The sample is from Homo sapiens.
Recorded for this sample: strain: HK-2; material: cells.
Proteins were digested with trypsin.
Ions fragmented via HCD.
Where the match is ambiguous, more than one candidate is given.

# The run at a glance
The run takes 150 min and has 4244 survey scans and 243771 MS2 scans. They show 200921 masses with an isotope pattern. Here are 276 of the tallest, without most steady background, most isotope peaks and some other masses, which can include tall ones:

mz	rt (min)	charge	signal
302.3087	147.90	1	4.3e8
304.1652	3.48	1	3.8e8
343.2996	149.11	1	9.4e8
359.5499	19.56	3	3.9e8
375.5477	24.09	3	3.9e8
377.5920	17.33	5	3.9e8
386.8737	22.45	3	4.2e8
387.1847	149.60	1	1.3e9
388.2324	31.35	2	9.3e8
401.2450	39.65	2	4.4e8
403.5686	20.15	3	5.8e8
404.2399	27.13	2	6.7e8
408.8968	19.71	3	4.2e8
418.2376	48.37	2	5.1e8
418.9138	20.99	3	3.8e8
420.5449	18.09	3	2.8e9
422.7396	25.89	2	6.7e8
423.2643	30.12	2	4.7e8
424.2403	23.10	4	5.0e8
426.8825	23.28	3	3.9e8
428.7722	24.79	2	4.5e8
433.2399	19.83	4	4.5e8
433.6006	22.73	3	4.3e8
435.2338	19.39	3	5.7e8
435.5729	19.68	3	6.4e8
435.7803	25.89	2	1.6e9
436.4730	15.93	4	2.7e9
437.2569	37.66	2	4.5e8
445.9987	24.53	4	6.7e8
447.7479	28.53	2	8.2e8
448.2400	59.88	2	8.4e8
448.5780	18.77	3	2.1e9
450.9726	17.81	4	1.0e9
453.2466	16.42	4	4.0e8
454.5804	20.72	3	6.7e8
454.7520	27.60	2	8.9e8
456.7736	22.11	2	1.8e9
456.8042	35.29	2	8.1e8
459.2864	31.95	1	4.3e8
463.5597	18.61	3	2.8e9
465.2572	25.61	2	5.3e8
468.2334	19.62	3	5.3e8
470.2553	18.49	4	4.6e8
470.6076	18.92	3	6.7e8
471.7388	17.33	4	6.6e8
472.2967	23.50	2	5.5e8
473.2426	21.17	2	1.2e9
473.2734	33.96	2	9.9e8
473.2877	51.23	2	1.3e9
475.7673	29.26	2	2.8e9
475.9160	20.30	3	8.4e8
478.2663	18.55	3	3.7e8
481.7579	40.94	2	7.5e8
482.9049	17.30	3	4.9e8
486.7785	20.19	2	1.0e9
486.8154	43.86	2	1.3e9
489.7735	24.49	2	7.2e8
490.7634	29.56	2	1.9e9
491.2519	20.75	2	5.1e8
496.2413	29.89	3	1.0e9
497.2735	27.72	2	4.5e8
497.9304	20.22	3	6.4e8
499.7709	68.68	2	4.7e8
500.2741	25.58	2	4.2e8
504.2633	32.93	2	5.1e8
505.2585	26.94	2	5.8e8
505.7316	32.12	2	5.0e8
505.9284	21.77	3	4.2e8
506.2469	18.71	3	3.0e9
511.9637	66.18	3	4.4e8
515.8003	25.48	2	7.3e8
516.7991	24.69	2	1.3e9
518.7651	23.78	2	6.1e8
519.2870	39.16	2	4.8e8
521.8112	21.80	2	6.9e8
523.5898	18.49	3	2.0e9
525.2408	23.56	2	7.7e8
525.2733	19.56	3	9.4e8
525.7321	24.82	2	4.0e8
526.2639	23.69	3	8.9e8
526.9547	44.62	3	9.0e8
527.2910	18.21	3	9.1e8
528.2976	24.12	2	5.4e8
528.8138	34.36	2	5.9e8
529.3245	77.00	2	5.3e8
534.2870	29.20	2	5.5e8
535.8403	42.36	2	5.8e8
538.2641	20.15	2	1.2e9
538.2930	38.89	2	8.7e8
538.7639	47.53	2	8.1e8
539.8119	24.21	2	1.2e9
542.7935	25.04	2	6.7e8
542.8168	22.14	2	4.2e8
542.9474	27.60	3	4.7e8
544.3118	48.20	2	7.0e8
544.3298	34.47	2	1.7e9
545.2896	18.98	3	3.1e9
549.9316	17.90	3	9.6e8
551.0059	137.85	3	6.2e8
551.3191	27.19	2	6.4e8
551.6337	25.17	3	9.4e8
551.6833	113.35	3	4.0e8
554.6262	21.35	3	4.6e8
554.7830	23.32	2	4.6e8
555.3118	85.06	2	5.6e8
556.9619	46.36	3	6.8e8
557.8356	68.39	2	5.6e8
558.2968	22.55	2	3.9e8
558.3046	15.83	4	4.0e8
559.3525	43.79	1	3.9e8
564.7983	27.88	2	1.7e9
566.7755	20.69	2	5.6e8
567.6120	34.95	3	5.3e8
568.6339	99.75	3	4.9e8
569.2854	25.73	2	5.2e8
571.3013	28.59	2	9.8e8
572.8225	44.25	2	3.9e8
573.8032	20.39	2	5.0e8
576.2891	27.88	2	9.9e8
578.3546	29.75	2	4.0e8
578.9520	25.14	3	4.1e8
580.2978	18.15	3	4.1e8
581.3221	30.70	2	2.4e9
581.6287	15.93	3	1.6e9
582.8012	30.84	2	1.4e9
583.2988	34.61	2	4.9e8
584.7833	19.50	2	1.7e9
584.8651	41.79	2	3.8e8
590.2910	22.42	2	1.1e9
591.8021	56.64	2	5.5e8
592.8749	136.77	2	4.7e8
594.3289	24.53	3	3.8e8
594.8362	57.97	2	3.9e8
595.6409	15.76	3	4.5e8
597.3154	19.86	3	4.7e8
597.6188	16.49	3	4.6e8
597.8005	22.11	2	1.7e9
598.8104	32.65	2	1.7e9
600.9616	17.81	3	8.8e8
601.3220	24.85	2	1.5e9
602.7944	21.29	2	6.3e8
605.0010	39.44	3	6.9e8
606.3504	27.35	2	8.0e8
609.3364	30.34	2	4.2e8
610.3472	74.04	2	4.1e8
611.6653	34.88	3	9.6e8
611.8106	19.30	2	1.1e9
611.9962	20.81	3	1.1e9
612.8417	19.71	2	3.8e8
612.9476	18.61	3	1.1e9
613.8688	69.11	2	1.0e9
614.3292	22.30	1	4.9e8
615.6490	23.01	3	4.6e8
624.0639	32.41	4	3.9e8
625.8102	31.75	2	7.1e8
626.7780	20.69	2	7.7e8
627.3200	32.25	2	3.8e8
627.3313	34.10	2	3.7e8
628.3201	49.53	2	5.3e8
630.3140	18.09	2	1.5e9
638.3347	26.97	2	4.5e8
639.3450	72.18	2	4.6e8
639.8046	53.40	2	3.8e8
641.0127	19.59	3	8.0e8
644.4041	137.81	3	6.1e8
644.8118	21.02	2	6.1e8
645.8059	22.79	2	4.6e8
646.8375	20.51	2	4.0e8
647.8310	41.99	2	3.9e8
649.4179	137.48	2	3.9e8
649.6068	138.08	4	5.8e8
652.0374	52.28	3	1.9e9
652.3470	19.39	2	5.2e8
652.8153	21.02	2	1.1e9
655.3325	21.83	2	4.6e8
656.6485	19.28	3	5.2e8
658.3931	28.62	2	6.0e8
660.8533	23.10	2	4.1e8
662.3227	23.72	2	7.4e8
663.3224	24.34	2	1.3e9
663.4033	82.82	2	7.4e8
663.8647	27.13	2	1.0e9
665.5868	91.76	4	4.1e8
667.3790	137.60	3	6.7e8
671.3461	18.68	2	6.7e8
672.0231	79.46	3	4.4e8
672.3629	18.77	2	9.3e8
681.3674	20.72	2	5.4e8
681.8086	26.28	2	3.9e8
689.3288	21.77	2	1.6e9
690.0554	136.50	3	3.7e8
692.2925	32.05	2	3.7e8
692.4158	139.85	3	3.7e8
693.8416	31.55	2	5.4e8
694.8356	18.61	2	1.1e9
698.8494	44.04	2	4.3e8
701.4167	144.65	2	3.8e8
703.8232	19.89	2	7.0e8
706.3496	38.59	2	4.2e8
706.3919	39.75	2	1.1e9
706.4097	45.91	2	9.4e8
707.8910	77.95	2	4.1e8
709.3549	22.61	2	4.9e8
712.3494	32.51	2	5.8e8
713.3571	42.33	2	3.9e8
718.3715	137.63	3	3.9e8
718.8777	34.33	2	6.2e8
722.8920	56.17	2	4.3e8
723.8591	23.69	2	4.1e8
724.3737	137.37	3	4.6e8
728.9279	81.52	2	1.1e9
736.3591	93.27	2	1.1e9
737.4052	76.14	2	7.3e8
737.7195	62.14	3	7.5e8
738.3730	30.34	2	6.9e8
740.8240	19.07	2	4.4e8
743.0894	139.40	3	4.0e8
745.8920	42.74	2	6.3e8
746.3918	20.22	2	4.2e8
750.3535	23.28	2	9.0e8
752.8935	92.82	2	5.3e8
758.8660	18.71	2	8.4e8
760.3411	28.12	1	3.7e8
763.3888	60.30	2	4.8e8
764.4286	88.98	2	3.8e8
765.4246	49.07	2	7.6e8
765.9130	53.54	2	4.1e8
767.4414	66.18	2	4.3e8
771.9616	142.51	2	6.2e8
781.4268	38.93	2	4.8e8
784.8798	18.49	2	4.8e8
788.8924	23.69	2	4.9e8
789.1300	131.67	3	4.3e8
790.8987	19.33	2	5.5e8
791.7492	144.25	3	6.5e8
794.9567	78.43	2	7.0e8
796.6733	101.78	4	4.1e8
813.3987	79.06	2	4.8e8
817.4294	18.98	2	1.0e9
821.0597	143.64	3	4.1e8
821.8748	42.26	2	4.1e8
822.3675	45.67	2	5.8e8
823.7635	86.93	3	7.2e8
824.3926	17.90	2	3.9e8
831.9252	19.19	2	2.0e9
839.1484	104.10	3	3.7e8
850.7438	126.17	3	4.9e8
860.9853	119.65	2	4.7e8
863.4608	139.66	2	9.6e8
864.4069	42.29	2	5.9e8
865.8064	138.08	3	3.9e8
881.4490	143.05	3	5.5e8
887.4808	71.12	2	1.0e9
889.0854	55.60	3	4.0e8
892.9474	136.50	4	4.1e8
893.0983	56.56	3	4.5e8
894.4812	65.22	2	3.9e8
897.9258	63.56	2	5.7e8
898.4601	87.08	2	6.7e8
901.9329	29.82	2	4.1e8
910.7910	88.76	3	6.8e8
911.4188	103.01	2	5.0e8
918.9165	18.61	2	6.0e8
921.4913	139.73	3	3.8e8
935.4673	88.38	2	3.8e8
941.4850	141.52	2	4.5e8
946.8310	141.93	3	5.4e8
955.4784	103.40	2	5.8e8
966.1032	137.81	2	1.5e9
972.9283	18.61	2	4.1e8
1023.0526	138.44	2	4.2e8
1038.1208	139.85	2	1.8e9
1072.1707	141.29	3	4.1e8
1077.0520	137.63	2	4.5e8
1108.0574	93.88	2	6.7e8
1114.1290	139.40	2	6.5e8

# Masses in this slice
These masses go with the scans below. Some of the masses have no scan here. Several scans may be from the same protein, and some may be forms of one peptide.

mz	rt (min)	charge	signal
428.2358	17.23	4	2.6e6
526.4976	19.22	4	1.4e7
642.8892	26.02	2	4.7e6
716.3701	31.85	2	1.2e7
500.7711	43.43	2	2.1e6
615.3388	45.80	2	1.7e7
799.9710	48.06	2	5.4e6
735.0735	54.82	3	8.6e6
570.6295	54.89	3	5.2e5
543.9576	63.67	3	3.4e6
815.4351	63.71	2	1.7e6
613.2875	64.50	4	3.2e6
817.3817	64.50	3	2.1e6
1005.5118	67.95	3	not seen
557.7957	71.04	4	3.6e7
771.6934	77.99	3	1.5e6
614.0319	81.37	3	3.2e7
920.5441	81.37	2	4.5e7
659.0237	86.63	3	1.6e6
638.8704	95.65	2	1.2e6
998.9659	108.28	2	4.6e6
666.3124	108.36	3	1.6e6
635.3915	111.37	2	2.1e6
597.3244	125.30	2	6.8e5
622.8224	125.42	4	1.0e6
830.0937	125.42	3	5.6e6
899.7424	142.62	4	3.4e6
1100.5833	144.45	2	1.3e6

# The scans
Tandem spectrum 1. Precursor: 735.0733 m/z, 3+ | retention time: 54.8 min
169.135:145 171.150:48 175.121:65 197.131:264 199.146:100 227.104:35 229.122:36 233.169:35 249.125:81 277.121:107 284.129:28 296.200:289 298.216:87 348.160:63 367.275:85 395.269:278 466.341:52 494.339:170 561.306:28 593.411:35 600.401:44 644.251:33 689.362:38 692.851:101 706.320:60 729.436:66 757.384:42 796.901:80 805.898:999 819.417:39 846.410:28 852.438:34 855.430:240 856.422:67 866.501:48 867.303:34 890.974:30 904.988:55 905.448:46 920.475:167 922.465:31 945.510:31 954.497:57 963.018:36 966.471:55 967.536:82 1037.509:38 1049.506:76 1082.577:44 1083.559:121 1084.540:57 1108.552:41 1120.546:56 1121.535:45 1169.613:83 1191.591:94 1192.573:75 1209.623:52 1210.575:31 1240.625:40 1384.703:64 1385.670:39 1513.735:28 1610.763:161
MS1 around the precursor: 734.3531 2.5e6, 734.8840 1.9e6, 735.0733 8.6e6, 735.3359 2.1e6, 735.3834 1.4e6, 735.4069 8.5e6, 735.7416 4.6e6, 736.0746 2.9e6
What each peak is:
175.121,y1 +R
600.401,y5
729.436,y6 +E
866.501,y7 +H
967.536,y8 +T
1082.577,y9 +D
1169.613,y10 +S
1240.625,y11 +A
1384.703,y13 +GS
692.851,y13²⁺
1513.735,y14 +E
757.384,y14²⁺
1610.763,y15 +P
805.898,y15²⁺
855.430,y16²⁺ +V
904.988,y17²⁺ +V
954.497,y18²⁺ +V
197.131,b2 +VP
296.200,b3 +V
395.269,b4 +V
494.339,b5 +V
593.411,b6 +V
796.901,y15-H2O²⁺
846.410,y16-H2O²⁺
945.510,y18-H2O²⁺
169.135,a2
367.275,a4
466.341,a5
171.150,internal-VV-CO
199.146,internal-VV
227.104,internal-PE
284.129,internal-PEG
298.216,internal-VVV
Likeliest peptide: VPVVVVPEGSASDTHEQAILR
Match confidence: 99%
From: Dolichyl-diphosphooligosaccharide--protein glycosyltransferase subunit 2 (RPN2, P04844)

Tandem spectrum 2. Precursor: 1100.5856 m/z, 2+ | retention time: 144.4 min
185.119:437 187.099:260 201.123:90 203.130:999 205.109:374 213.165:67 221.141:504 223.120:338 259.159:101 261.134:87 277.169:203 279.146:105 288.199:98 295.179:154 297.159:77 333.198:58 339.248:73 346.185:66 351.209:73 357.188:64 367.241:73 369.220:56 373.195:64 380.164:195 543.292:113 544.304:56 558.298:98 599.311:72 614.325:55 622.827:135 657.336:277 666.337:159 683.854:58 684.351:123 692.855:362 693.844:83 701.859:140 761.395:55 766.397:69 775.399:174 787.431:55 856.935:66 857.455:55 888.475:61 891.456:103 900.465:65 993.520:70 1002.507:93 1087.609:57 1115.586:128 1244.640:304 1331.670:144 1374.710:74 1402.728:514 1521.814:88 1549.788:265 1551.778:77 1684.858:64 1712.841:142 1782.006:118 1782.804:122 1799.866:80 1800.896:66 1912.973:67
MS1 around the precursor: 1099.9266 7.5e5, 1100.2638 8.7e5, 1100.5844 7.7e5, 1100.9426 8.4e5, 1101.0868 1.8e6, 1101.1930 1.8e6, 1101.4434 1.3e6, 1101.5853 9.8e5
What each peak is:
288.199,y3 +VGL
543.292,b5
787.431,b7 +PF
888.475,b8 +T
1002.507,b9 +N
1115.586,b10 +L
558.298,b10²⁺
1244.640,b11 +E
622.827,b11²⁺
1331.670,b12 +S
666.337,b12²⁺
1402.728,b13 +A
701.859,b13²⁺
1549.788,b14 +F
775.399,b14²⁺
1712.841,b15 +Y
856.935,b15²⁺
1799.866,b16 +S
1912.973,b17 +I
657.336,b12-H2O²⁺
692.855,b13-H2O²⁺
766.397,b14-H2O²⁺
1374.710,a13
1684.858,a15
Likeliest peptide: ASLDRPFTNLESAFYSIVGL
Match confidence: 99%
From: Dolichyl-diphosphooligosaccharide--protein glycosyltransferase subunit 2 (RPN2, P04844)

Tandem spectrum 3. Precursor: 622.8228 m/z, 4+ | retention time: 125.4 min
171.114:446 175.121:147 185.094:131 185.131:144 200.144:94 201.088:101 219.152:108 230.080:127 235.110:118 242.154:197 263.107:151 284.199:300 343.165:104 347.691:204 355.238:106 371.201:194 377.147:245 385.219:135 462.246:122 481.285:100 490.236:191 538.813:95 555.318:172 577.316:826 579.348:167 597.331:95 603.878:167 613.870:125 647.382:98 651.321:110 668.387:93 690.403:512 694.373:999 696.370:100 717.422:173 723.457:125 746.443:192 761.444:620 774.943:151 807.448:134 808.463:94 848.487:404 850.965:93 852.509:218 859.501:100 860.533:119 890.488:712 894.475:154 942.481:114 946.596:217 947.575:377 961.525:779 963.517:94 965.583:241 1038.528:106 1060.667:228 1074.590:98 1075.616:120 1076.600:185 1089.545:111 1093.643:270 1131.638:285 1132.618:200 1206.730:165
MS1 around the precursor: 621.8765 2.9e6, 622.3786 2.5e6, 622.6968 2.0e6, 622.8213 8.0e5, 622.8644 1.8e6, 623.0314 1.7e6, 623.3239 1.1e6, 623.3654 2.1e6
What each peak is:
175.121,y1 +R
694.373,y6
347.691,y6²⁺
807.448,y7 +L
894.475,y8 +S
1038.528,y10 +GS
185.131,b2 +LA
942.481,b9
1089.545,b10 +F
963.517,y9-H2O
696.370,b7-NH3
Likeliest peptide: LALNVMADNFVFDGSSLPADVHR
Match confidence: 90%
From: Lipid scramblase CLPTM1L (CLPTM1L, Q96KA5)

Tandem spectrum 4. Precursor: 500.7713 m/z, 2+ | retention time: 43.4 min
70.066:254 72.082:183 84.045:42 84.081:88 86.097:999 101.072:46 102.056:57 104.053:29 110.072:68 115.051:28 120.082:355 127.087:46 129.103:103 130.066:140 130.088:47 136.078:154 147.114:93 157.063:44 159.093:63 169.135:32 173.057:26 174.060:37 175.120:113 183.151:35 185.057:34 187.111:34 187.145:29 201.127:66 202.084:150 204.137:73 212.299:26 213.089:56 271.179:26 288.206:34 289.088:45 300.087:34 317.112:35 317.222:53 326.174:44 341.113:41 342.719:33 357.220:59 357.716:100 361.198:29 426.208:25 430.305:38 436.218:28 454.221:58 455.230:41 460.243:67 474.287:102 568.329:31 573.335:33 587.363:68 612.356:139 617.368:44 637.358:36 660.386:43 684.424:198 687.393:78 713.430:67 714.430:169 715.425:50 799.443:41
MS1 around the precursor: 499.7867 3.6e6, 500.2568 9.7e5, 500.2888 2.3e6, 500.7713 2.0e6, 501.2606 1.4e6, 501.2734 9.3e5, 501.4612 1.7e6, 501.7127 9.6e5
What each peak is:
175.120,y1 +R
361.198,y2 +W
474.287,y3 +L
587.363,y4 +L
684.424,y5 +P
342.719,y5²⁺
799.443,y6 +D
202.084,b2 +SN
317.112,b3 +D
185.057,b2-NH3
300.087,b3-NH3
326.174,internal-DPL
70.066,Imm-P
86.097,Imm-L/I
159.093,Imm-W
Likeliest peptide: SNDPLLWR
Match confidence: 99%
From: F-box only protein 7 (FBXO7, Q9Y3I1)

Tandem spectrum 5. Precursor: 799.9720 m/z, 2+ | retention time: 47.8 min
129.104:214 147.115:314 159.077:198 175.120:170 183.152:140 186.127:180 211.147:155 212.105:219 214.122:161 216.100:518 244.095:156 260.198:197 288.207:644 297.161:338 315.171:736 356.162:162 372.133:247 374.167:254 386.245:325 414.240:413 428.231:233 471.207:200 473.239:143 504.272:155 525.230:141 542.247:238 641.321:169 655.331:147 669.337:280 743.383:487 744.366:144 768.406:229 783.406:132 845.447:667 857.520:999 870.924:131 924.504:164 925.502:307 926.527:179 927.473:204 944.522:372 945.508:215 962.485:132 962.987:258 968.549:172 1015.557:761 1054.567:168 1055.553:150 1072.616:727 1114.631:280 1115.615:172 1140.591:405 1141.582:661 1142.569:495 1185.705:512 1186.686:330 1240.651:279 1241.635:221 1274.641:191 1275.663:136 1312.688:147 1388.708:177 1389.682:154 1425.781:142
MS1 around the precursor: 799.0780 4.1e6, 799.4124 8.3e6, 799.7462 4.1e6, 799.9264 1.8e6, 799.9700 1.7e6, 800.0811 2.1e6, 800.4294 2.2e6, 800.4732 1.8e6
What each peak is:
147.115,y1 +K
857.520,y8
1072.616,y10 +SQ
1185.705,y11 +L
315.171,b3 +VTN
414.240,b4 +V
129.104,y1-H2O
968.549,y9-NH3
297.161,b3-H2O
386.245,a4
Likeliest peptide: VTNVLSQPLTQATVK
Match confidence: 90%
From: Dolichyl-diphosphooligosaccharide--protein glycosyltransferase subunit 2 (RPN2, P04844)

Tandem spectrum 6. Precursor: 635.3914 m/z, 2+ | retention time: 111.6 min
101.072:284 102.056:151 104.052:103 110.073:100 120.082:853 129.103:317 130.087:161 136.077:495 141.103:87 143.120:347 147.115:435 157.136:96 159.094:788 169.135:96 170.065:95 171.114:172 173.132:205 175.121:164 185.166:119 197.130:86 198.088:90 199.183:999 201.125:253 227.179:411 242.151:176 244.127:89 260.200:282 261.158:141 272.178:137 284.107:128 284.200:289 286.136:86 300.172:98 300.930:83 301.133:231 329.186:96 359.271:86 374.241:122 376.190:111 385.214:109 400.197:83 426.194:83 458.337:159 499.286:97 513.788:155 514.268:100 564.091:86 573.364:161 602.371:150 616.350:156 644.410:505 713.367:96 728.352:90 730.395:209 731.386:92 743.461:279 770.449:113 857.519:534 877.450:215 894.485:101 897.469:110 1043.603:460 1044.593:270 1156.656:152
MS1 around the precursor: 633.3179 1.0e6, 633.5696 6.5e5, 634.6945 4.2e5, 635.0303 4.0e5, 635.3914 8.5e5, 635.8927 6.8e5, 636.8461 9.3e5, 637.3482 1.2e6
What each peak is:
147.115,y1 +K
260.200,y2 +I
359.271,y3 +V
458.337,y4 +V
573.364,y5 +D
644.410,y6 +A
743.461,y7 +V
857.519,y8 +N
1043.603,y9 +W
1156.656,y10 +L
227.179,b2 +IL
129.103,y1-H2O
130.087,y1-NH3
513.788,y9-NH3²⁺
894.485,b8-NH3
199.183,a2
143.120,internal-VA-CO
171.114,internal-VA
272.178,internal-LW-CO
300.172,internal-LW
301.133,internal-WN
385.214,internal-VADV
159.094,Imm-W
Likeliest peptide: ILWNVADVVIK
Match confidence: 99%
From: Dolichyl-diphosphooligosaccharide--protein glycosyltransferase subunit 2 (RPN2, P04844)

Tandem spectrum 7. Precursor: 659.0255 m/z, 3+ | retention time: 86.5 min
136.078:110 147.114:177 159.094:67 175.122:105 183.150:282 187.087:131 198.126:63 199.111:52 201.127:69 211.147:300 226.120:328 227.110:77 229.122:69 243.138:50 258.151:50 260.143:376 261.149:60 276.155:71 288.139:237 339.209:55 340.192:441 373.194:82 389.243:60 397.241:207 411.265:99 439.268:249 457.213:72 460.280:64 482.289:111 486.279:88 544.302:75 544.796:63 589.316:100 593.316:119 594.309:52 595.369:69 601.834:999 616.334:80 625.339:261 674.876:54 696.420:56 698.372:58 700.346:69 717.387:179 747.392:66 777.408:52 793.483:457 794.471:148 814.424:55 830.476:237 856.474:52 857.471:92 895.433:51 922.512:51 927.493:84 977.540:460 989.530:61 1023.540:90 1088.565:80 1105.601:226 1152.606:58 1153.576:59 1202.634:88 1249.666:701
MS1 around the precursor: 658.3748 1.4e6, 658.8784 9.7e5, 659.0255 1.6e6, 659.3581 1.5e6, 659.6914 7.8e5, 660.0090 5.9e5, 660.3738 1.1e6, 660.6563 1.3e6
What each peak is:
175.122,y1 +R
482.289,y4 +GHL
595.369,y5 +L
696.420,y6 +T
793.483,y7 +P
397.241,y7²⁺
922.512,y8 +E
1023.540,y9 +T
1152.606,y10 +E
1249.666,y11 +P
625.339,y11²⁺
674.876,y12²⁺ +V
288.139,b2 +TW
340.192,y6-NH3²⁺
616.334,y11-H2O²⁺
260.143,a2
159.094,Imm-W
Likeliest peptide: TWPLEVPETEPTLGHLR
Match confidence: 99%
From: F-box only protein 7 (FBXO7, Q9Y3I1)

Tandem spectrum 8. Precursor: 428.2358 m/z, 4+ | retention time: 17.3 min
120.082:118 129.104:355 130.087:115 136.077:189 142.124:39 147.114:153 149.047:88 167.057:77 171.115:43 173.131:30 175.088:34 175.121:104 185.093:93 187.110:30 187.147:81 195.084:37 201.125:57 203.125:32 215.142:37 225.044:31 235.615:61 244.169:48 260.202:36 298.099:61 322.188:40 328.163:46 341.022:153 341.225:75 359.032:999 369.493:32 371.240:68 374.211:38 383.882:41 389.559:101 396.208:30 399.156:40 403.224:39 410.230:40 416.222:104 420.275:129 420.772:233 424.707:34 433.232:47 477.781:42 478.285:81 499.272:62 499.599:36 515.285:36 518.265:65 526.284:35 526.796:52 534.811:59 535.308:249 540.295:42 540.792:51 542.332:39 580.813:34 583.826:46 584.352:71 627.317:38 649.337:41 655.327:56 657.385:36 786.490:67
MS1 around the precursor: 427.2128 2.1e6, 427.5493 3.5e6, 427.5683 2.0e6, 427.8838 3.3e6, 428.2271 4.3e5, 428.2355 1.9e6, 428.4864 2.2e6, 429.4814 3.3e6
What each peak is:
175.121,y1 +R
403.224,y3 +VE
518.265,y4 +D
655.327,y5 +H
328.163,y5²⁺
499.272,y8²⁺ +LTK
580.813,y9²⁺ +Y
649.337,y10²⁺ +H
433.232,y10³⁺
215.142,b2 +LT
187.147,a2
136.077,Imm-Y
Likeliest peptide: LTPTHYLTKHDVER
Match confidence: 85%
From: Dolichyl-diphosphooligosaccharide--protein glycosyltransferase subunit 2 (RPN2, P04844)

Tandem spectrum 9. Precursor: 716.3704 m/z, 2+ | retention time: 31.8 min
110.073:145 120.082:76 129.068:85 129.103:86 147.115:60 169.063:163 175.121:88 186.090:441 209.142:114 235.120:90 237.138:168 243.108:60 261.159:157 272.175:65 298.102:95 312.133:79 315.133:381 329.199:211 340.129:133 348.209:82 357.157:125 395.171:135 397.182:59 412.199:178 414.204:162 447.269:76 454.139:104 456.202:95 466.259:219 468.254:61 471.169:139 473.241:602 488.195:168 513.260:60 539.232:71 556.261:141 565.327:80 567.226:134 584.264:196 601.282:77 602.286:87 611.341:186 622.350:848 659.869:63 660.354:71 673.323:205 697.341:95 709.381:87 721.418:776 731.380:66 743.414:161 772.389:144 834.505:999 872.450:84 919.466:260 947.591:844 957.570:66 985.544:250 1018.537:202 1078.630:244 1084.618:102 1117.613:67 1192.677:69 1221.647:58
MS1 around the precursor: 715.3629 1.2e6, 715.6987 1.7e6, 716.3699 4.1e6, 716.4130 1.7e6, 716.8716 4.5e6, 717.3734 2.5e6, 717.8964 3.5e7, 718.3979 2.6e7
What each peak is:
147.115,y1 +K
261.159,y2 +N
473.241,y4 +PD
602.286,y5 +E
673.323,y6 +A
772.389,y7 +V
919.466,y8 +F
1018.537,y9 +V
1117.613,y10 +V
186.090,b2 +GQ
315.133,b3 +E
414.204,b4 +V
129.103,y1-H2O
169.063,b2-NH3
397.182,b4-NH3
120.082,Imm-F
Likeliest peptide: GQEVVFVAEPDNK
Match confidence: 99%
From: Dolichyl-diphosphooligosaccharide--protein glycosyltransferase subunit 2 (RPN2, P04844)

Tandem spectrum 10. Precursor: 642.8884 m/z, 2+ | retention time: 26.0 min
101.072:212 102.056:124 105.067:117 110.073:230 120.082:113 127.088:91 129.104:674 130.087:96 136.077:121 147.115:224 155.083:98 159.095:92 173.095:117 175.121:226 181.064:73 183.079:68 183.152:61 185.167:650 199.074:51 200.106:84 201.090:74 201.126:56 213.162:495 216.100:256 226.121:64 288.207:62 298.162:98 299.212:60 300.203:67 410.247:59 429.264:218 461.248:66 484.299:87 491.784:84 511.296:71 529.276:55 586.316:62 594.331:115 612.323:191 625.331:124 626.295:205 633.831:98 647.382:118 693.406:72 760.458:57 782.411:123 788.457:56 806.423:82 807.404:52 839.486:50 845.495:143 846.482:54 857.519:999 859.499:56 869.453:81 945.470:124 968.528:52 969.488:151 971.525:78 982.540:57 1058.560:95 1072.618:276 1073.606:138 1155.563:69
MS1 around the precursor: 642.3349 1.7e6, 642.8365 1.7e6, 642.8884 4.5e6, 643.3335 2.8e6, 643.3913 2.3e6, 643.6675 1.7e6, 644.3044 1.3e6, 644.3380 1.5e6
Relative to scan 5, this peptide measures about 314.17 Da lighter. Recurring here: that scan's y1, y8 and y10.
What each peak is:
147.115,y1 +K
647.382,y6
760.458,y7 +L
857.519,y8 +P
429.264,y8²⁺
1072.618,y10 +SQ
213.162,b2 +VL
129.104,y1-H2O
130.087,y1-NH3
410.247,b4-H2O
185.167,a2
511.296,internal-PLTQA
101.072,Imm-Q
Likeliest peptide: VLSQPLTQATVK
Match confidence: 85%
From: Dolichyl-diphosphooligosaccharide--protein glycosyltransferase subunit 2 (RPN2, P04844)

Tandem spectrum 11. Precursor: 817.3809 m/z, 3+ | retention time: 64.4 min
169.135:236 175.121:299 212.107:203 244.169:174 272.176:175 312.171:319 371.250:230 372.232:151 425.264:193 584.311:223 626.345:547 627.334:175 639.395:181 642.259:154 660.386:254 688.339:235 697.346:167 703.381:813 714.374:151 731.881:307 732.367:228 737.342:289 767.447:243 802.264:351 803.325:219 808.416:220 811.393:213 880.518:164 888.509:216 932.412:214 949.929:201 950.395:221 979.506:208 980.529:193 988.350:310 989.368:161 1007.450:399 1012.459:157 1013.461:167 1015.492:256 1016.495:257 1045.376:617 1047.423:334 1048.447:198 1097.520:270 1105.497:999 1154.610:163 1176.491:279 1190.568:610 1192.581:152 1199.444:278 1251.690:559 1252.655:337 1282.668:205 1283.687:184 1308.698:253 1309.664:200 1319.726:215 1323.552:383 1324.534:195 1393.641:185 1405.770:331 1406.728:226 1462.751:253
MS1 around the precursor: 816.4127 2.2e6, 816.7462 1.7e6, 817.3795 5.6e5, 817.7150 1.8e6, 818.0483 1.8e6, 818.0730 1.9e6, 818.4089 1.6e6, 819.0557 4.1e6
What each peak is:
175.121,y1 +R
425.264,y3 +LH
639.395,y5 +TL
767.447,y6 +Q
1154.610,y10
1251.690,y11 +P
626.345,y11²⁺
1308.698,y12 +G
1405.770,y13 +P
703.381,y13²⁺
1462.751,y14 +G
731.881,y14²⁺
802.264,b7
988.350,b8 +W
1045.376,b9 +G
1199.444,b11 +PG
Likeliest peptide: HGC[Carbamidomethyl]DATC[Carbamidomethyl]WGPGPGGC[Carbamidomethyl]LQTLLHR
Match confidence: 90%
From: Rabankyrin-5 (ANKFY1, Q9P2R3)

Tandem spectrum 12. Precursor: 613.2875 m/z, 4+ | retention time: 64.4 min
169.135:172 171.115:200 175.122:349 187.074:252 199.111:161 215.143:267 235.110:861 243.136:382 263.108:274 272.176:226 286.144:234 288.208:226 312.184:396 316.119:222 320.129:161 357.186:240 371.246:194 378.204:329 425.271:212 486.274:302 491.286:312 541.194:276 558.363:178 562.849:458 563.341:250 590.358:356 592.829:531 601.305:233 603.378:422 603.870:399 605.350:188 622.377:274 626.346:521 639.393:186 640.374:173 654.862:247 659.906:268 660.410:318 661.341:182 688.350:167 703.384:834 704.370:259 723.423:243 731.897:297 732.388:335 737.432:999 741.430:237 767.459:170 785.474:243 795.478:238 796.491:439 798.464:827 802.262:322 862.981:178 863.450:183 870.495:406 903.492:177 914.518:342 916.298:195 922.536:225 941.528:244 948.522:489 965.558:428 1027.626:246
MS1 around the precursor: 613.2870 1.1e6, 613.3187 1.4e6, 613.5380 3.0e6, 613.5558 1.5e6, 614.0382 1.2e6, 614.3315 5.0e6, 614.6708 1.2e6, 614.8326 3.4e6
The same neutral mass as scan 11, in a different charge state and at about the same time. Recurring here: that scan's y1, y3, y6, y11²⁺, y13²⁺ and y14²⁺.
What each peak is:
175.122,y1 +R
312.184,y2 +H
425.271,y3 +L
767.459,y6 +QTL
626.346,y11²⁺
654.862,y12²⁺ +G
703.384,y13²⁺ +P
731.897,y14²⁺ +G
541.194,b5
622.377,y5-NH3
Likeliest peptide: HGC[Carbamidomethyl]DATC[Carbamidomethyl]WGPGPGGC[Carbamidomethyl]LQTLLHR
Match confidence: 90%
From: Rabankyrin-5 (ANKFY1, Q9P2R3)

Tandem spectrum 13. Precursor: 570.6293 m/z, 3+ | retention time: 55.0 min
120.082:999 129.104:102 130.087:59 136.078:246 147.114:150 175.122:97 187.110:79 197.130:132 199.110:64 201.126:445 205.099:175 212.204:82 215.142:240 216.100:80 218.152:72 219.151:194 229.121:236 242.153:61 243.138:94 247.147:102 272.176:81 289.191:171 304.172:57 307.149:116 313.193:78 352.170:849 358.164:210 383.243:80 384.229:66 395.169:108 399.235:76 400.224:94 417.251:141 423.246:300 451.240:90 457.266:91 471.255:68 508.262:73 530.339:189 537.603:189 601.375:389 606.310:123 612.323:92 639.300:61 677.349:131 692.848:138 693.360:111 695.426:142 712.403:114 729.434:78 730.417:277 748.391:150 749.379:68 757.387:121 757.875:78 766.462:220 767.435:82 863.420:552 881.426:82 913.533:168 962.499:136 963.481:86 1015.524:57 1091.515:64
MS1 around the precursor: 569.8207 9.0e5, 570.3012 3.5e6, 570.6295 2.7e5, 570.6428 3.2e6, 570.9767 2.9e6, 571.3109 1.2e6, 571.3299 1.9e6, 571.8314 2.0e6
What each peak is:
175.122,y1 +R
729.434,y6
692.848,y13²⁺
197.130,b2 +VP
712.403,y6-NH3
Likeliest peptide: VPEGSASDTHEQAILR
Match confidence: 45%
From: Dolichyl-diphosphooligosaccharide--protein glycosyltransferase subunit 2 (RPN2, P04844), if the peptide is right

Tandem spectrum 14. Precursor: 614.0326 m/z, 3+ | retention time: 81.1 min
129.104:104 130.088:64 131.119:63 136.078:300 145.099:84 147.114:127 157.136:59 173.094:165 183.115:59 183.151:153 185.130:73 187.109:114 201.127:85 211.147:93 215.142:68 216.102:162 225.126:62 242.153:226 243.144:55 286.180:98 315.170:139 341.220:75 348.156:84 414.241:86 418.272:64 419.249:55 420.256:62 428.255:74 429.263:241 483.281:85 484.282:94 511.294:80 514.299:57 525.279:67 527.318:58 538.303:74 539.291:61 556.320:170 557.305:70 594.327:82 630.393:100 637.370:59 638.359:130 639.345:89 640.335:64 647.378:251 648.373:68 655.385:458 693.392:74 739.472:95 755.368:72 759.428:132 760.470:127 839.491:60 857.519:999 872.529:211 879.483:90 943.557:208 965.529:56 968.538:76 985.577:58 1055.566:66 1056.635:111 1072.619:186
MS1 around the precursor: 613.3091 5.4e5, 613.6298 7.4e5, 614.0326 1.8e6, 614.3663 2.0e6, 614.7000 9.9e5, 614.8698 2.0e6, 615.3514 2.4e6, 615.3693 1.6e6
Compared with scan 5, the neutral mass is about 241.15 Da heavier. Shared peaks include that scan's y1, y8 and y10. Moved by the same mass: that scan's b3 to 556.320 (b5 here), b4 to 655.385 (b6 here).
What each peak is:
147.114,y1 +K
418.272,y4 +ATV
647.378,y6 +TQ
760.470,y7 +L
857.519,y8 +P
429.263,y8²⁺
985.577,y9 +Q
1072.619,y10 +S
242.153,b2 +LQ
341.220,b3 +V
556.320,b5 +TN
655.385,b6 +V
129.104,y1-H2O
130.088,y1-NH3
201.127,y4-NH3²⁺
420.256,y8-H2O²⁺
968.538,y9-NH3
484.282,y9-H2O²⁺
225.126,b2-NH3
538.303,b5-H2O
539.291,b5-NH3
637.370,b6-H2O
638.359,b6-NH3
145.099,internal-AT-CO
173.094,internal-AT
183.151,internal-PL-CO
211.147,internal-PL
215.142,internal-LT
216.102,internal-TN
315.170,internal-VTN
414.241,internal-VTNV
428.255,internal-TNVL
511.294,internal-PLTQA
Likeliest peptide: LQVTNVLSQPLTQATVK
Match confidence: 99%
From: Dolichyl-diphosphooligosaccharide--protein glycosyltransferase subunit 2 (RPN2, P04844)

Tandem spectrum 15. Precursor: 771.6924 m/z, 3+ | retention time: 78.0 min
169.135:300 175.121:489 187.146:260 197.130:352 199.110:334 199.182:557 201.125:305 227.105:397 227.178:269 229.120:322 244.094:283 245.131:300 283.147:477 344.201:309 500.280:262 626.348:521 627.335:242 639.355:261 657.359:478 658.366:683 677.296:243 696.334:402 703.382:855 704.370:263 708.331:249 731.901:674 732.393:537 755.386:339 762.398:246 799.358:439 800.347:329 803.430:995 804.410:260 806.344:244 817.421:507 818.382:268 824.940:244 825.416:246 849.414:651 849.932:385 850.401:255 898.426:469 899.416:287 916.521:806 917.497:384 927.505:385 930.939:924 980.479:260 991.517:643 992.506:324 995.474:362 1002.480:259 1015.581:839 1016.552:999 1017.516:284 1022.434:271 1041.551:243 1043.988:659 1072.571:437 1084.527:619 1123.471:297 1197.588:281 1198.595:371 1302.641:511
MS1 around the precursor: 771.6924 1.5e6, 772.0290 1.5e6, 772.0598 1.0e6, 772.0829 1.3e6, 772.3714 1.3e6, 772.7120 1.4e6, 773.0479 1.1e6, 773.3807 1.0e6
What each peak is:
175.121,y1 +R
703.382,y13²⁺
Likeliest peptide: GC[Carbamidomethyl]DATC[Carbamidomethyl]WGPGPGGC[Carbamidomethyl]LQTLLHR
Match confidence: 50%
Could also be: IEETTMTTQTPAC[Carbamidomethyl]PSC[Carbamidomethyl]SRSR (5%)
The fragments do not clearly separate these candidates.
From: Rabankyrin-5 (ANKFY1, Q9P2R3), if the peptide is right

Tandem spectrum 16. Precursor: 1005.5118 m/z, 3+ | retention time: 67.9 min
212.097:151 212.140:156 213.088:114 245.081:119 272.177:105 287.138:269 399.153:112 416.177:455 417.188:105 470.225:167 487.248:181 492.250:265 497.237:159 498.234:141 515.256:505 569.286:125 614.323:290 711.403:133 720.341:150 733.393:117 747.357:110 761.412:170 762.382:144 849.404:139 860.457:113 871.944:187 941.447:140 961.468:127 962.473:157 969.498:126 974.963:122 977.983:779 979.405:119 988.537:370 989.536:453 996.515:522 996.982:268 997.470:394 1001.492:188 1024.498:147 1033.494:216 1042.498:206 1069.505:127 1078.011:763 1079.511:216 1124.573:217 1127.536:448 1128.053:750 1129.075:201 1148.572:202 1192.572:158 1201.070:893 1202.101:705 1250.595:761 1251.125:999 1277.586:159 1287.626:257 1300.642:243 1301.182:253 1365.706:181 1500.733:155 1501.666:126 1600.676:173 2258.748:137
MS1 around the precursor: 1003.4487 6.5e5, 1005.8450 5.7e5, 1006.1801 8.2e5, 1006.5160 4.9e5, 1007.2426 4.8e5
What each peak is:
492.250,y4
720.341,y6 +LD
849.404,y7 +E
1124.573,y9 +KF
1287.626,y10 +Y
1500.733,y12 +NV
871.944,y14²⁺ +NK
977.983,y16²⁺ +PD
1042.498,y17²⁺ +E
1078.011,y18²⁺ +A
1127.536,y19²⁺ +V
1201.070,y20²⁺ +F
287.138,b3 +TGQ
416.177,b4 +E
515.256,b5 +V
614.323,b6 +V
860.457,b8 +FV
1033.494,y17-H2O²⁺
1069.505,y18-NH3²⁺
1192.572,y20-NH3²⁺
399.153,b4-NH3
497.237,b5-H2O
1001.492,b18-NH3²⁺
213.088,internal-PD
Likeliest peptide: TGQEVVFVAEPDNKNVYKFELDTSER
Match confidence: 99%
From: Dolichyl-diphosphooligosaccharide--protein glycosyltransferase subunit 2 (RPN2, P04844)

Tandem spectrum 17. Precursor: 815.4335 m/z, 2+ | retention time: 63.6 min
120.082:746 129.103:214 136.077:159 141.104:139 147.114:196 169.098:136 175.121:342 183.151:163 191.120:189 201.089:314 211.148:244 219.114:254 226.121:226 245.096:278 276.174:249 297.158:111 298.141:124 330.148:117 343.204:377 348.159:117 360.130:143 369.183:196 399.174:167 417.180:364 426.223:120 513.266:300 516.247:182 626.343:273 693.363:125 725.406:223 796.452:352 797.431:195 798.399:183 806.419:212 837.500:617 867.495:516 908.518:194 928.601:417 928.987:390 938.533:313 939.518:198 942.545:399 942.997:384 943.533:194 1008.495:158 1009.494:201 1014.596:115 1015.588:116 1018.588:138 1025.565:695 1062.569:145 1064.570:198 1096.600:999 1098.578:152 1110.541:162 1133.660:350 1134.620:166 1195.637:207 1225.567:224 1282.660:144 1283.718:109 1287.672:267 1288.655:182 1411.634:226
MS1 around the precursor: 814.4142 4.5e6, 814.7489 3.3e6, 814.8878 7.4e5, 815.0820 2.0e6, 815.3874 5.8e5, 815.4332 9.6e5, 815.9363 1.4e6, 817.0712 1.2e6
What each peak is:
175.121,y1 +R
426.223,y3 +HN
513.266,y4 +S
626.343,y5 +L
725.406,y6 +V
796.452,y7 +A
867.495,y8 +A
938.533,y9 +A
1025.565,y10 +S
1096.600,y11 +A
1195.637,y12 +V
201.089,b2 +EA
348.159,b3 +F
330.148,b3-H2O
417.180,b4-H2O
516.247,b5-H2O
806.419,parent-H2O²⁺
120.082,Imm-F
Likeliest peptide: EAFSVASAAAVLSHNR
Match confidence: 99%
From: Dolichyl-diphosphooligosaccharide--protein glycosyltransferase subunit 2 (RPN2, P04844)

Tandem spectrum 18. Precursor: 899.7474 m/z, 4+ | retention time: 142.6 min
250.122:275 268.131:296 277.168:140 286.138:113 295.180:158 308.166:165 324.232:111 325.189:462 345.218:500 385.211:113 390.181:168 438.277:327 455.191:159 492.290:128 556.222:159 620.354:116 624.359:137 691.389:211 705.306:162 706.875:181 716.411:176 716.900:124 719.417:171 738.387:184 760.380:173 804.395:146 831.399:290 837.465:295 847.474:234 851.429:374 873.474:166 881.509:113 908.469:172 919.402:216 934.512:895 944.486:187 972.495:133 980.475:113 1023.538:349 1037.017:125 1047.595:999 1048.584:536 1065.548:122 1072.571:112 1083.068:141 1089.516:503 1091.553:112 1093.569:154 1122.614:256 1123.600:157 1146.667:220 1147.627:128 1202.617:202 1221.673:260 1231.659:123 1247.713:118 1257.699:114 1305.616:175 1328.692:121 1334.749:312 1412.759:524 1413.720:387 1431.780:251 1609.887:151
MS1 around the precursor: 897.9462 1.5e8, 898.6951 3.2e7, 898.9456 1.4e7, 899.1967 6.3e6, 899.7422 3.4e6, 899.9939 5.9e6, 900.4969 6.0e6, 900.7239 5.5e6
What each peak is:
345.218,y3 +TPK
492.290,y4 +F
719.417,y6 +NL
847.474,y7 +Q
934.512,y8 +S
1047.595,y9 +L
1146.667,y10 +V
1247.713,y11 +T
1431.780,y13 +PS
716.411,y13²⁺
325.189,b3 +NPI
438.277,b4 +L
624.359,b5 +W
837.465,b7 +NV
1023.538,b9 +AD
1122.614,b10 +V
1221.673,b11 +V
1334.749,b12 +I
1083.068,b19²⁺
308.166,b3-NH3
324.232,internal-PIL
385.211,internal-VADV
Likeliest peptide: NPILWNVADVVIKFPEEEAPSTVLSQNLFTPK
Match confidence: 99%
From: Dolichyl-diphosphooligosaccharide--protein glycosyltransferase subunit 2 (RPN2, P04844)

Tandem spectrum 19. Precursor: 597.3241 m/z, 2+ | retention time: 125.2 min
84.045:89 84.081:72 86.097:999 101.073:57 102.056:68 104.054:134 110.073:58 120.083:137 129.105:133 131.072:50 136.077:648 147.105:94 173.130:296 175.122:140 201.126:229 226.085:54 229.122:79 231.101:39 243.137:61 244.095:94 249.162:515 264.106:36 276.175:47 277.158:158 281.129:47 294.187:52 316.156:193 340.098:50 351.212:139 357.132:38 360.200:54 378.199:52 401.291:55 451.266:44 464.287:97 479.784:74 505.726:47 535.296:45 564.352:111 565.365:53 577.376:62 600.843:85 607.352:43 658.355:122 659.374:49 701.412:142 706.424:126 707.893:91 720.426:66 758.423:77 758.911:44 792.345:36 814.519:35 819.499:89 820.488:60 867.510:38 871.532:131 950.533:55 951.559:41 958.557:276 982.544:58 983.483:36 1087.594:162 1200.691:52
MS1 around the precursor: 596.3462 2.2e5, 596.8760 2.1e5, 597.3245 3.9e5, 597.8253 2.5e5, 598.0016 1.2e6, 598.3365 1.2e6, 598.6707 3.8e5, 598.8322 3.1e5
What each peak is:
294.187,y2 +FK
351.212,y3 +G
464.287,y4 +L
577.376,y5 +I
706.424,y6 +E
819.499,y7 +L
950.533,y8 +M
244.095,b2 +EN
129.105,y1-H2O
276.175,y2-H2O
277.158,y2-NH3
226.085,b2-H2O
357.132,b3-H2O
102.056,a1
84.045,Imm-E-H2O
84.081,Imm-K-NH3
86.097,Imm-L/I
104.054,Imm-M
120.083,Imm-F
Likeliest peptide: ENMLEILGFK
Match confidence: 95%
From: Double-stranded RNA-binding protein Staufen homolog 1 (STAU1, O95793)

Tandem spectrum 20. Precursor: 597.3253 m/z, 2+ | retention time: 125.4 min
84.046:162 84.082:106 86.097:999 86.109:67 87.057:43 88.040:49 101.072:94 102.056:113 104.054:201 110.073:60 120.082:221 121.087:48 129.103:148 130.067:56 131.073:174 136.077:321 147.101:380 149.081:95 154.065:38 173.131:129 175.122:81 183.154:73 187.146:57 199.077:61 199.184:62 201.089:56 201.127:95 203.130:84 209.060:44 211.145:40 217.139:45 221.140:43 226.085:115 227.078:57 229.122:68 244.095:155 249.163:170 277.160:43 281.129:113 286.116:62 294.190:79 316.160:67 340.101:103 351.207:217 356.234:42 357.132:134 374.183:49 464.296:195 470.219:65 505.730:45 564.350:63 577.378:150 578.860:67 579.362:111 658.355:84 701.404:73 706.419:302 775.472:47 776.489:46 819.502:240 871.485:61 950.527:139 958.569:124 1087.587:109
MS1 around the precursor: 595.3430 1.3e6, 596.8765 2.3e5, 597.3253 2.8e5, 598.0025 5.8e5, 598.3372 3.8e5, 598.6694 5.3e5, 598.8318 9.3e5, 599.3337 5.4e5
The same precursor as scan 19 and at about the same time. The peaks in common include scan 19's b2, y2, y3, y4, y5, y6 and y7.
What each peak is:
294.190,y2 +FK
351.207,y3 +G
464.296,y4 +L
577.378,y5 +I
706.419,y6 +E
819.502,y7 +L
244.095,b2 +EN
129.103,y1-H2O
277.160,y2-NH3
226.085,b2-H2O
357.132,b3-H2O
470.219,b4-H2O
102.056,a1
84.046,Imm-E-H2O
84.082,Imm-K-NH3
86.097,Imm-L/I
87.057,Imm-N
104.054,Imm-M
120.082,Imm-F
121.087,Imm-F+i
Likeliest peptide: ENMLEILGFK
Match confidence: 99%
From: Double-stranded RNA-binding protein Staufen homolog 1 (STAU1, O95793)

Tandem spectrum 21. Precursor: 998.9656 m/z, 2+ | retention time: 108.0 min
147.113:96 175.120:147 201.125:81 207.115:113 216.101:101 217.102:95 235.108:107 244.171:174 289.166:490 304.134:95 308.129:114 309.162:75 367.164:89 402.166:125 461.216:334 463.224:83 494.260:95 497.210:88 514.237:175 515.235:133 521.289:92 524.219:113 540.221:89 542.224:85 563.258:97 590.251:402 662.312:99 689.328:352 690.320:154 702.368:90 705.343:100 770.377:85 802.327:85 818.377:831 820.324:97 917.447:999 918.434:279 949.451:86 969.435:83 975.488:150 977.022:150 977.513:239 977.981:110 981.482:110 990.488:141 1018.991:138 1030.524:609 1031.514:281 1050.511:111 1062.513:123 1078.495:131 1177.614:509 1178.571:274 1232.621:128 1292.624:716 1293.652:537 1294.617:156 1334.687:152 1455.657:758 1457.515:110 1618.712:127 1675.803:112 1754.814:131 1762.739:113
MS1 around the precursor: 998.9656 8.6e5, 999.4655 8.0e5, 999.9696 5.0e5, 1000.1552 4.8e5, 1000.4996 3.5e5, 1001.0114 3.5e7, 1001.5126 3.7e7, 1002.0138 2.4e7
What each peak is:
175.120,y1 +R
289.166,y2 +N
461.216,y4 +GD
590.251,y5 +E
689.328,y6 +V
818.377,y7 +E
917.447,y8 +V
1030.524,y9 +L
1177.614,y10 +F
1292.624,y11 +D
1455.657,y12 +Y
1618.712,y13 +Y
1675.803,y14 +G
235.108,b2 +FS
542.224,b5 +SGY
820.324,b7 +YD
217.102,b2-H2O
304.134,b3-H2O
524.219,b5-H2O
802.327,b7-H2O
207.115,a2
514.237,a5
308.129,internal-SGY
Likeliest peptide: FSSGYYDFLVEVEGDNR
Match confidence: 99%
From: Dolichyl-diphosphooligosaccharide--protein glycosyltransferase subunit 2 (RPN2, P04844)

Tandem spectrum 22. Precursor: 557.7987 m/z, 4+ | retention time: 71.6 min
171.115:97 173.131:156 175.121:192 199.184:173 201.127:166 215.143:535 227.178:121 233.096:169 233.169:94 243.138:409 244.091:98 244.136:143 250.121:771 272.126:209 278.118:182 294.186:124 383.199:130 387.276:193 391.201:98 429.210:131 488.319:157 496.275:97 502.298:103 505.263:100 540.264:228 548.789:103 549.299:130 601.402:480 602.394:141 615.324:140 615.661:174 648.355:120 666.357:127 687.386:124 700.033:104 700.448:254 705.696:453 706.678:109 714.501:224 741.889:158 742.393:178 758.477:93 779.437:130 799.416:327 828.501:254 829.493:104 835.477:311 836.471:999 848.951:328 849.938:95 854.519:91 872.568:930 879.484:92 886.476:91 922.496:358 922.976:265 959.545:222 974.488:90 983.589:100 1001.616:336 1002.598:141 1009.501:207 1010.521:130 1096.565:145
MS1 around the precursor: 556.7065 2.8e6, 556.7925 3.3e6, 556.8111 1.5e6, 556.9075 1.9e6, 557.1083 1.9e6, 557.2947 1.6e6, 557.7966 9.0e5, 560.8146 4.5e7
What each peak is:
175.121,y1 +R
387.276,y3 +LV
502.298,y4 +D
700.448,y6 +VV
828.501,y7 +Q
959.545,y8 +M
741.889,y12²⁺
799.416,y13²⁺ +D
848.951,y14²⁺ +V
922.496,y15²⁺ +F
615.324,y15³⁺
648.355,y16³⁺ +V
705.696,y18³⁺ +N[Deamidated]G
243.138,y4-NH3²⁺
201.127,a2
272.126,internal-N[Deamidated]GV
615.661,y15³⁺+i
742.393,y12²⁺+i
Likeliest peptide: IN[Deamidated]GVFVDKEEHMQVVDLVR
Match confidence: 95%
From: Na(+)/H(+) exchange regulatory cofactor NHE-RF3 (PDZK1, Q5T2W1)

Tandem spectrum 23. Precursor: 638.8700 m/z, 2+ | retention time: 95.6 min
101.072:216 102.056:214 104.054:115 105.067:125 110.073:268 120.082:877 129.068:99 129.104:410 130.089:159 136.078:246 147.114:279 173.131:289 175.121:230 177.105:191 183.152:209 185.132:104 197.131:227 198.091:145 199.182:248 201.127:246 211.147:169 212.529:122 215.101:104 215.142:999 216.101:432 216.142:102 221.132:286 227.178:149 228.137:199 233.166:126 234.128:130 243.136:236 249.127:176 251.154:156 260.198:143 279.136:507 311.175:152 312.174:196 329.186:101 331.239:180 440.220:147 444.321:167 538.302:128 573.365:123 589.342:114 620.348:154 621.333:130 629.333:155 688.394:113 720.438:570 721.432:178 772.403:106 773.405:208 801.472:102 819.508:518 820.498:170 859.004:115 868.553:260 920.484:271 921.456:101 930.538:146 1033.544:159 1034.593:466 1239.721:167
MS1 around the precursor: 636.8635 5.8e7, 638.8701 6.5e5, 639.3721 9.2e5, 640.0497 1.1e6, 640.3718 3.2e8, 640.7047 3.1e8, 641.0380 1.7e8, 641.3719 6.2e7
What each peak is:
147.114,y1 +K
260.198,y2 +L
331.239,y3 +A
444.321,y4 +I
573.365,y5 +E
720.438,y6 +F
819.508,y7 +V
1034.593,y9 +SQ
243.136,b2 +EI
129.104,y1-H2O
130.089,y1-NH3
930.538,y8-NH3
440.220,b4-H2O
102.056,a1
215.142,a2
311.175,internal-ISQ-H2O
329.186,internal-ISQ
101.072,Imm-Q
120.082,Imm-F
Likeliest peptide: EISQVFEIALK
Match confidence: 99%
From: Double-stranded RNA-binding protein Staufen homolog 1 (STAU1, O95793)

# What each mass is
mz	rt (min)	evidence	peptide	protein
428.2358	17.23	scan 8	LTPTHYLTKHDVER	RPN2
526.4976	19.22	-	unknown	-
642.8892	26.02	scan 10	VLSQPLTQATVK	RPN2
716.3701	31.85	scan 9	GQEVVFVAEPDNK	RPN2
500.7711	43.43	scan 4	SNDPLLWR	FBXO7
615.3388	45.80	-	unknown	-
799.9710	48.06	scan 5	VTNVLSQPLTQATVK	RPN2
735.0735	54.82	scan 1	VPVVVVPEGSASDTHEQAILR	RPN2
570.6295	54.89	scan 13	VPEGSASDTHEQAILR (only a guess)	RPN2, if the peptide is right
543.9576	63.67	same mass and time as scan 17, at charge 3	EAFSVASAAAVLSHNR	RPN2
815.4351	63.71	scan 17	EAFSVASAAAVLSHNR	RPN2
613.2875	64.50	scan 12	HGC[Carbamidomethyl]DATC[Carbamidomethyl]WGPGPGGC[Carbamidomethyl]LQTLLHR	ANKFY1
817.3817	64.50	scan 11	HGC[Carbamidomethyl]DATC[Carbamidomethyl]WGPGPGGC[Carbamidomethyl]LQTLLHR	ANKFY1
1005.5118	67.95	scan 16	TGQEVVFVAEPDNKNVYKFELDTSER	RPN2
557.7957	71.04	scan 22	IN[Deamidated]GVFVDKEEHMQVVDLVR	PDZK1
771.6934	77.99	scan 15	GC[Carbamidomethyl]DATC[Carbamidomethyl]WGPGPGGC[Carbamidomethyl]LQTLLHR (only a guess)	ANKFY1, if the peptide is right
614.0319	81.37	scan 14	LQVTNVLSQPLTQATVK	RPN2
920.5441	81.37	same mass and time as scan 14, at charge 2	LQVTNVLSQPLTQATVK	RPN2
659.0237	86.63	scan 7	TWPLEVPETEPTLGHLR	FBXO7
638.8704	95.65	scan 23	EISQVFEIALK	STAU1
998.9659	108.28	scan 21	FSSGYYDFLVEVEGDNR	RPN2
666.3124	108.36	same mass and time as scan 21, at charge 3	FSSGYYDFLVEVEGDNR	RPN2
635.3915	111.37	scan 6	ILWNVADVVIK	RPN2
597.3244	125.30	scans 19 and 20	ENMLEILGFK	STAU1
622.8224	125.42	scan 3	LALNVMADNFVFDGSSLPADVHR	CLPTM1L
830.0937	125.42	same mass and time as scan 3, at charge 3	LALNVMADNFVFDGSSLPADVHR	CLPTM1L
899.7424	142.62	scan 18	NPILWNVADVVIKFPEEEAPSTVLSQNLFTPK	RPN2
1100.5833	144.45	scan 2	ASLDRPFTNLESAFYSIVGL	RPN2

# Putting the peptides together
- Scans 1, 2, 5, 6, 8, 9, 10, 14, 16, 17, 18 and 21: 12 peptides of Dolichyl-diphosphooligosaccharide--protein glycosyltransferase subunit 2 (RPN2, P04844). These scans cover residues 23-36, 39-58, 251-266, 269-306, 341-357, 443-468 and 492-523 of its 631 residues. Scan 13 may belong here too.
- Scans 4 and 7: 2 peptides of F-box only protein 7 (FBXO7, Q9Y3I1). These scans cover residues 11-27 and 366-373 of its 522 residues.
- Scans 19, 20 and 23: 2 peptides of Double-stranded RNA-binding protein Staufen homolog 1 (STAU1, O95793). These scans cover residues 185-195 and 346-355 of its 577 residues.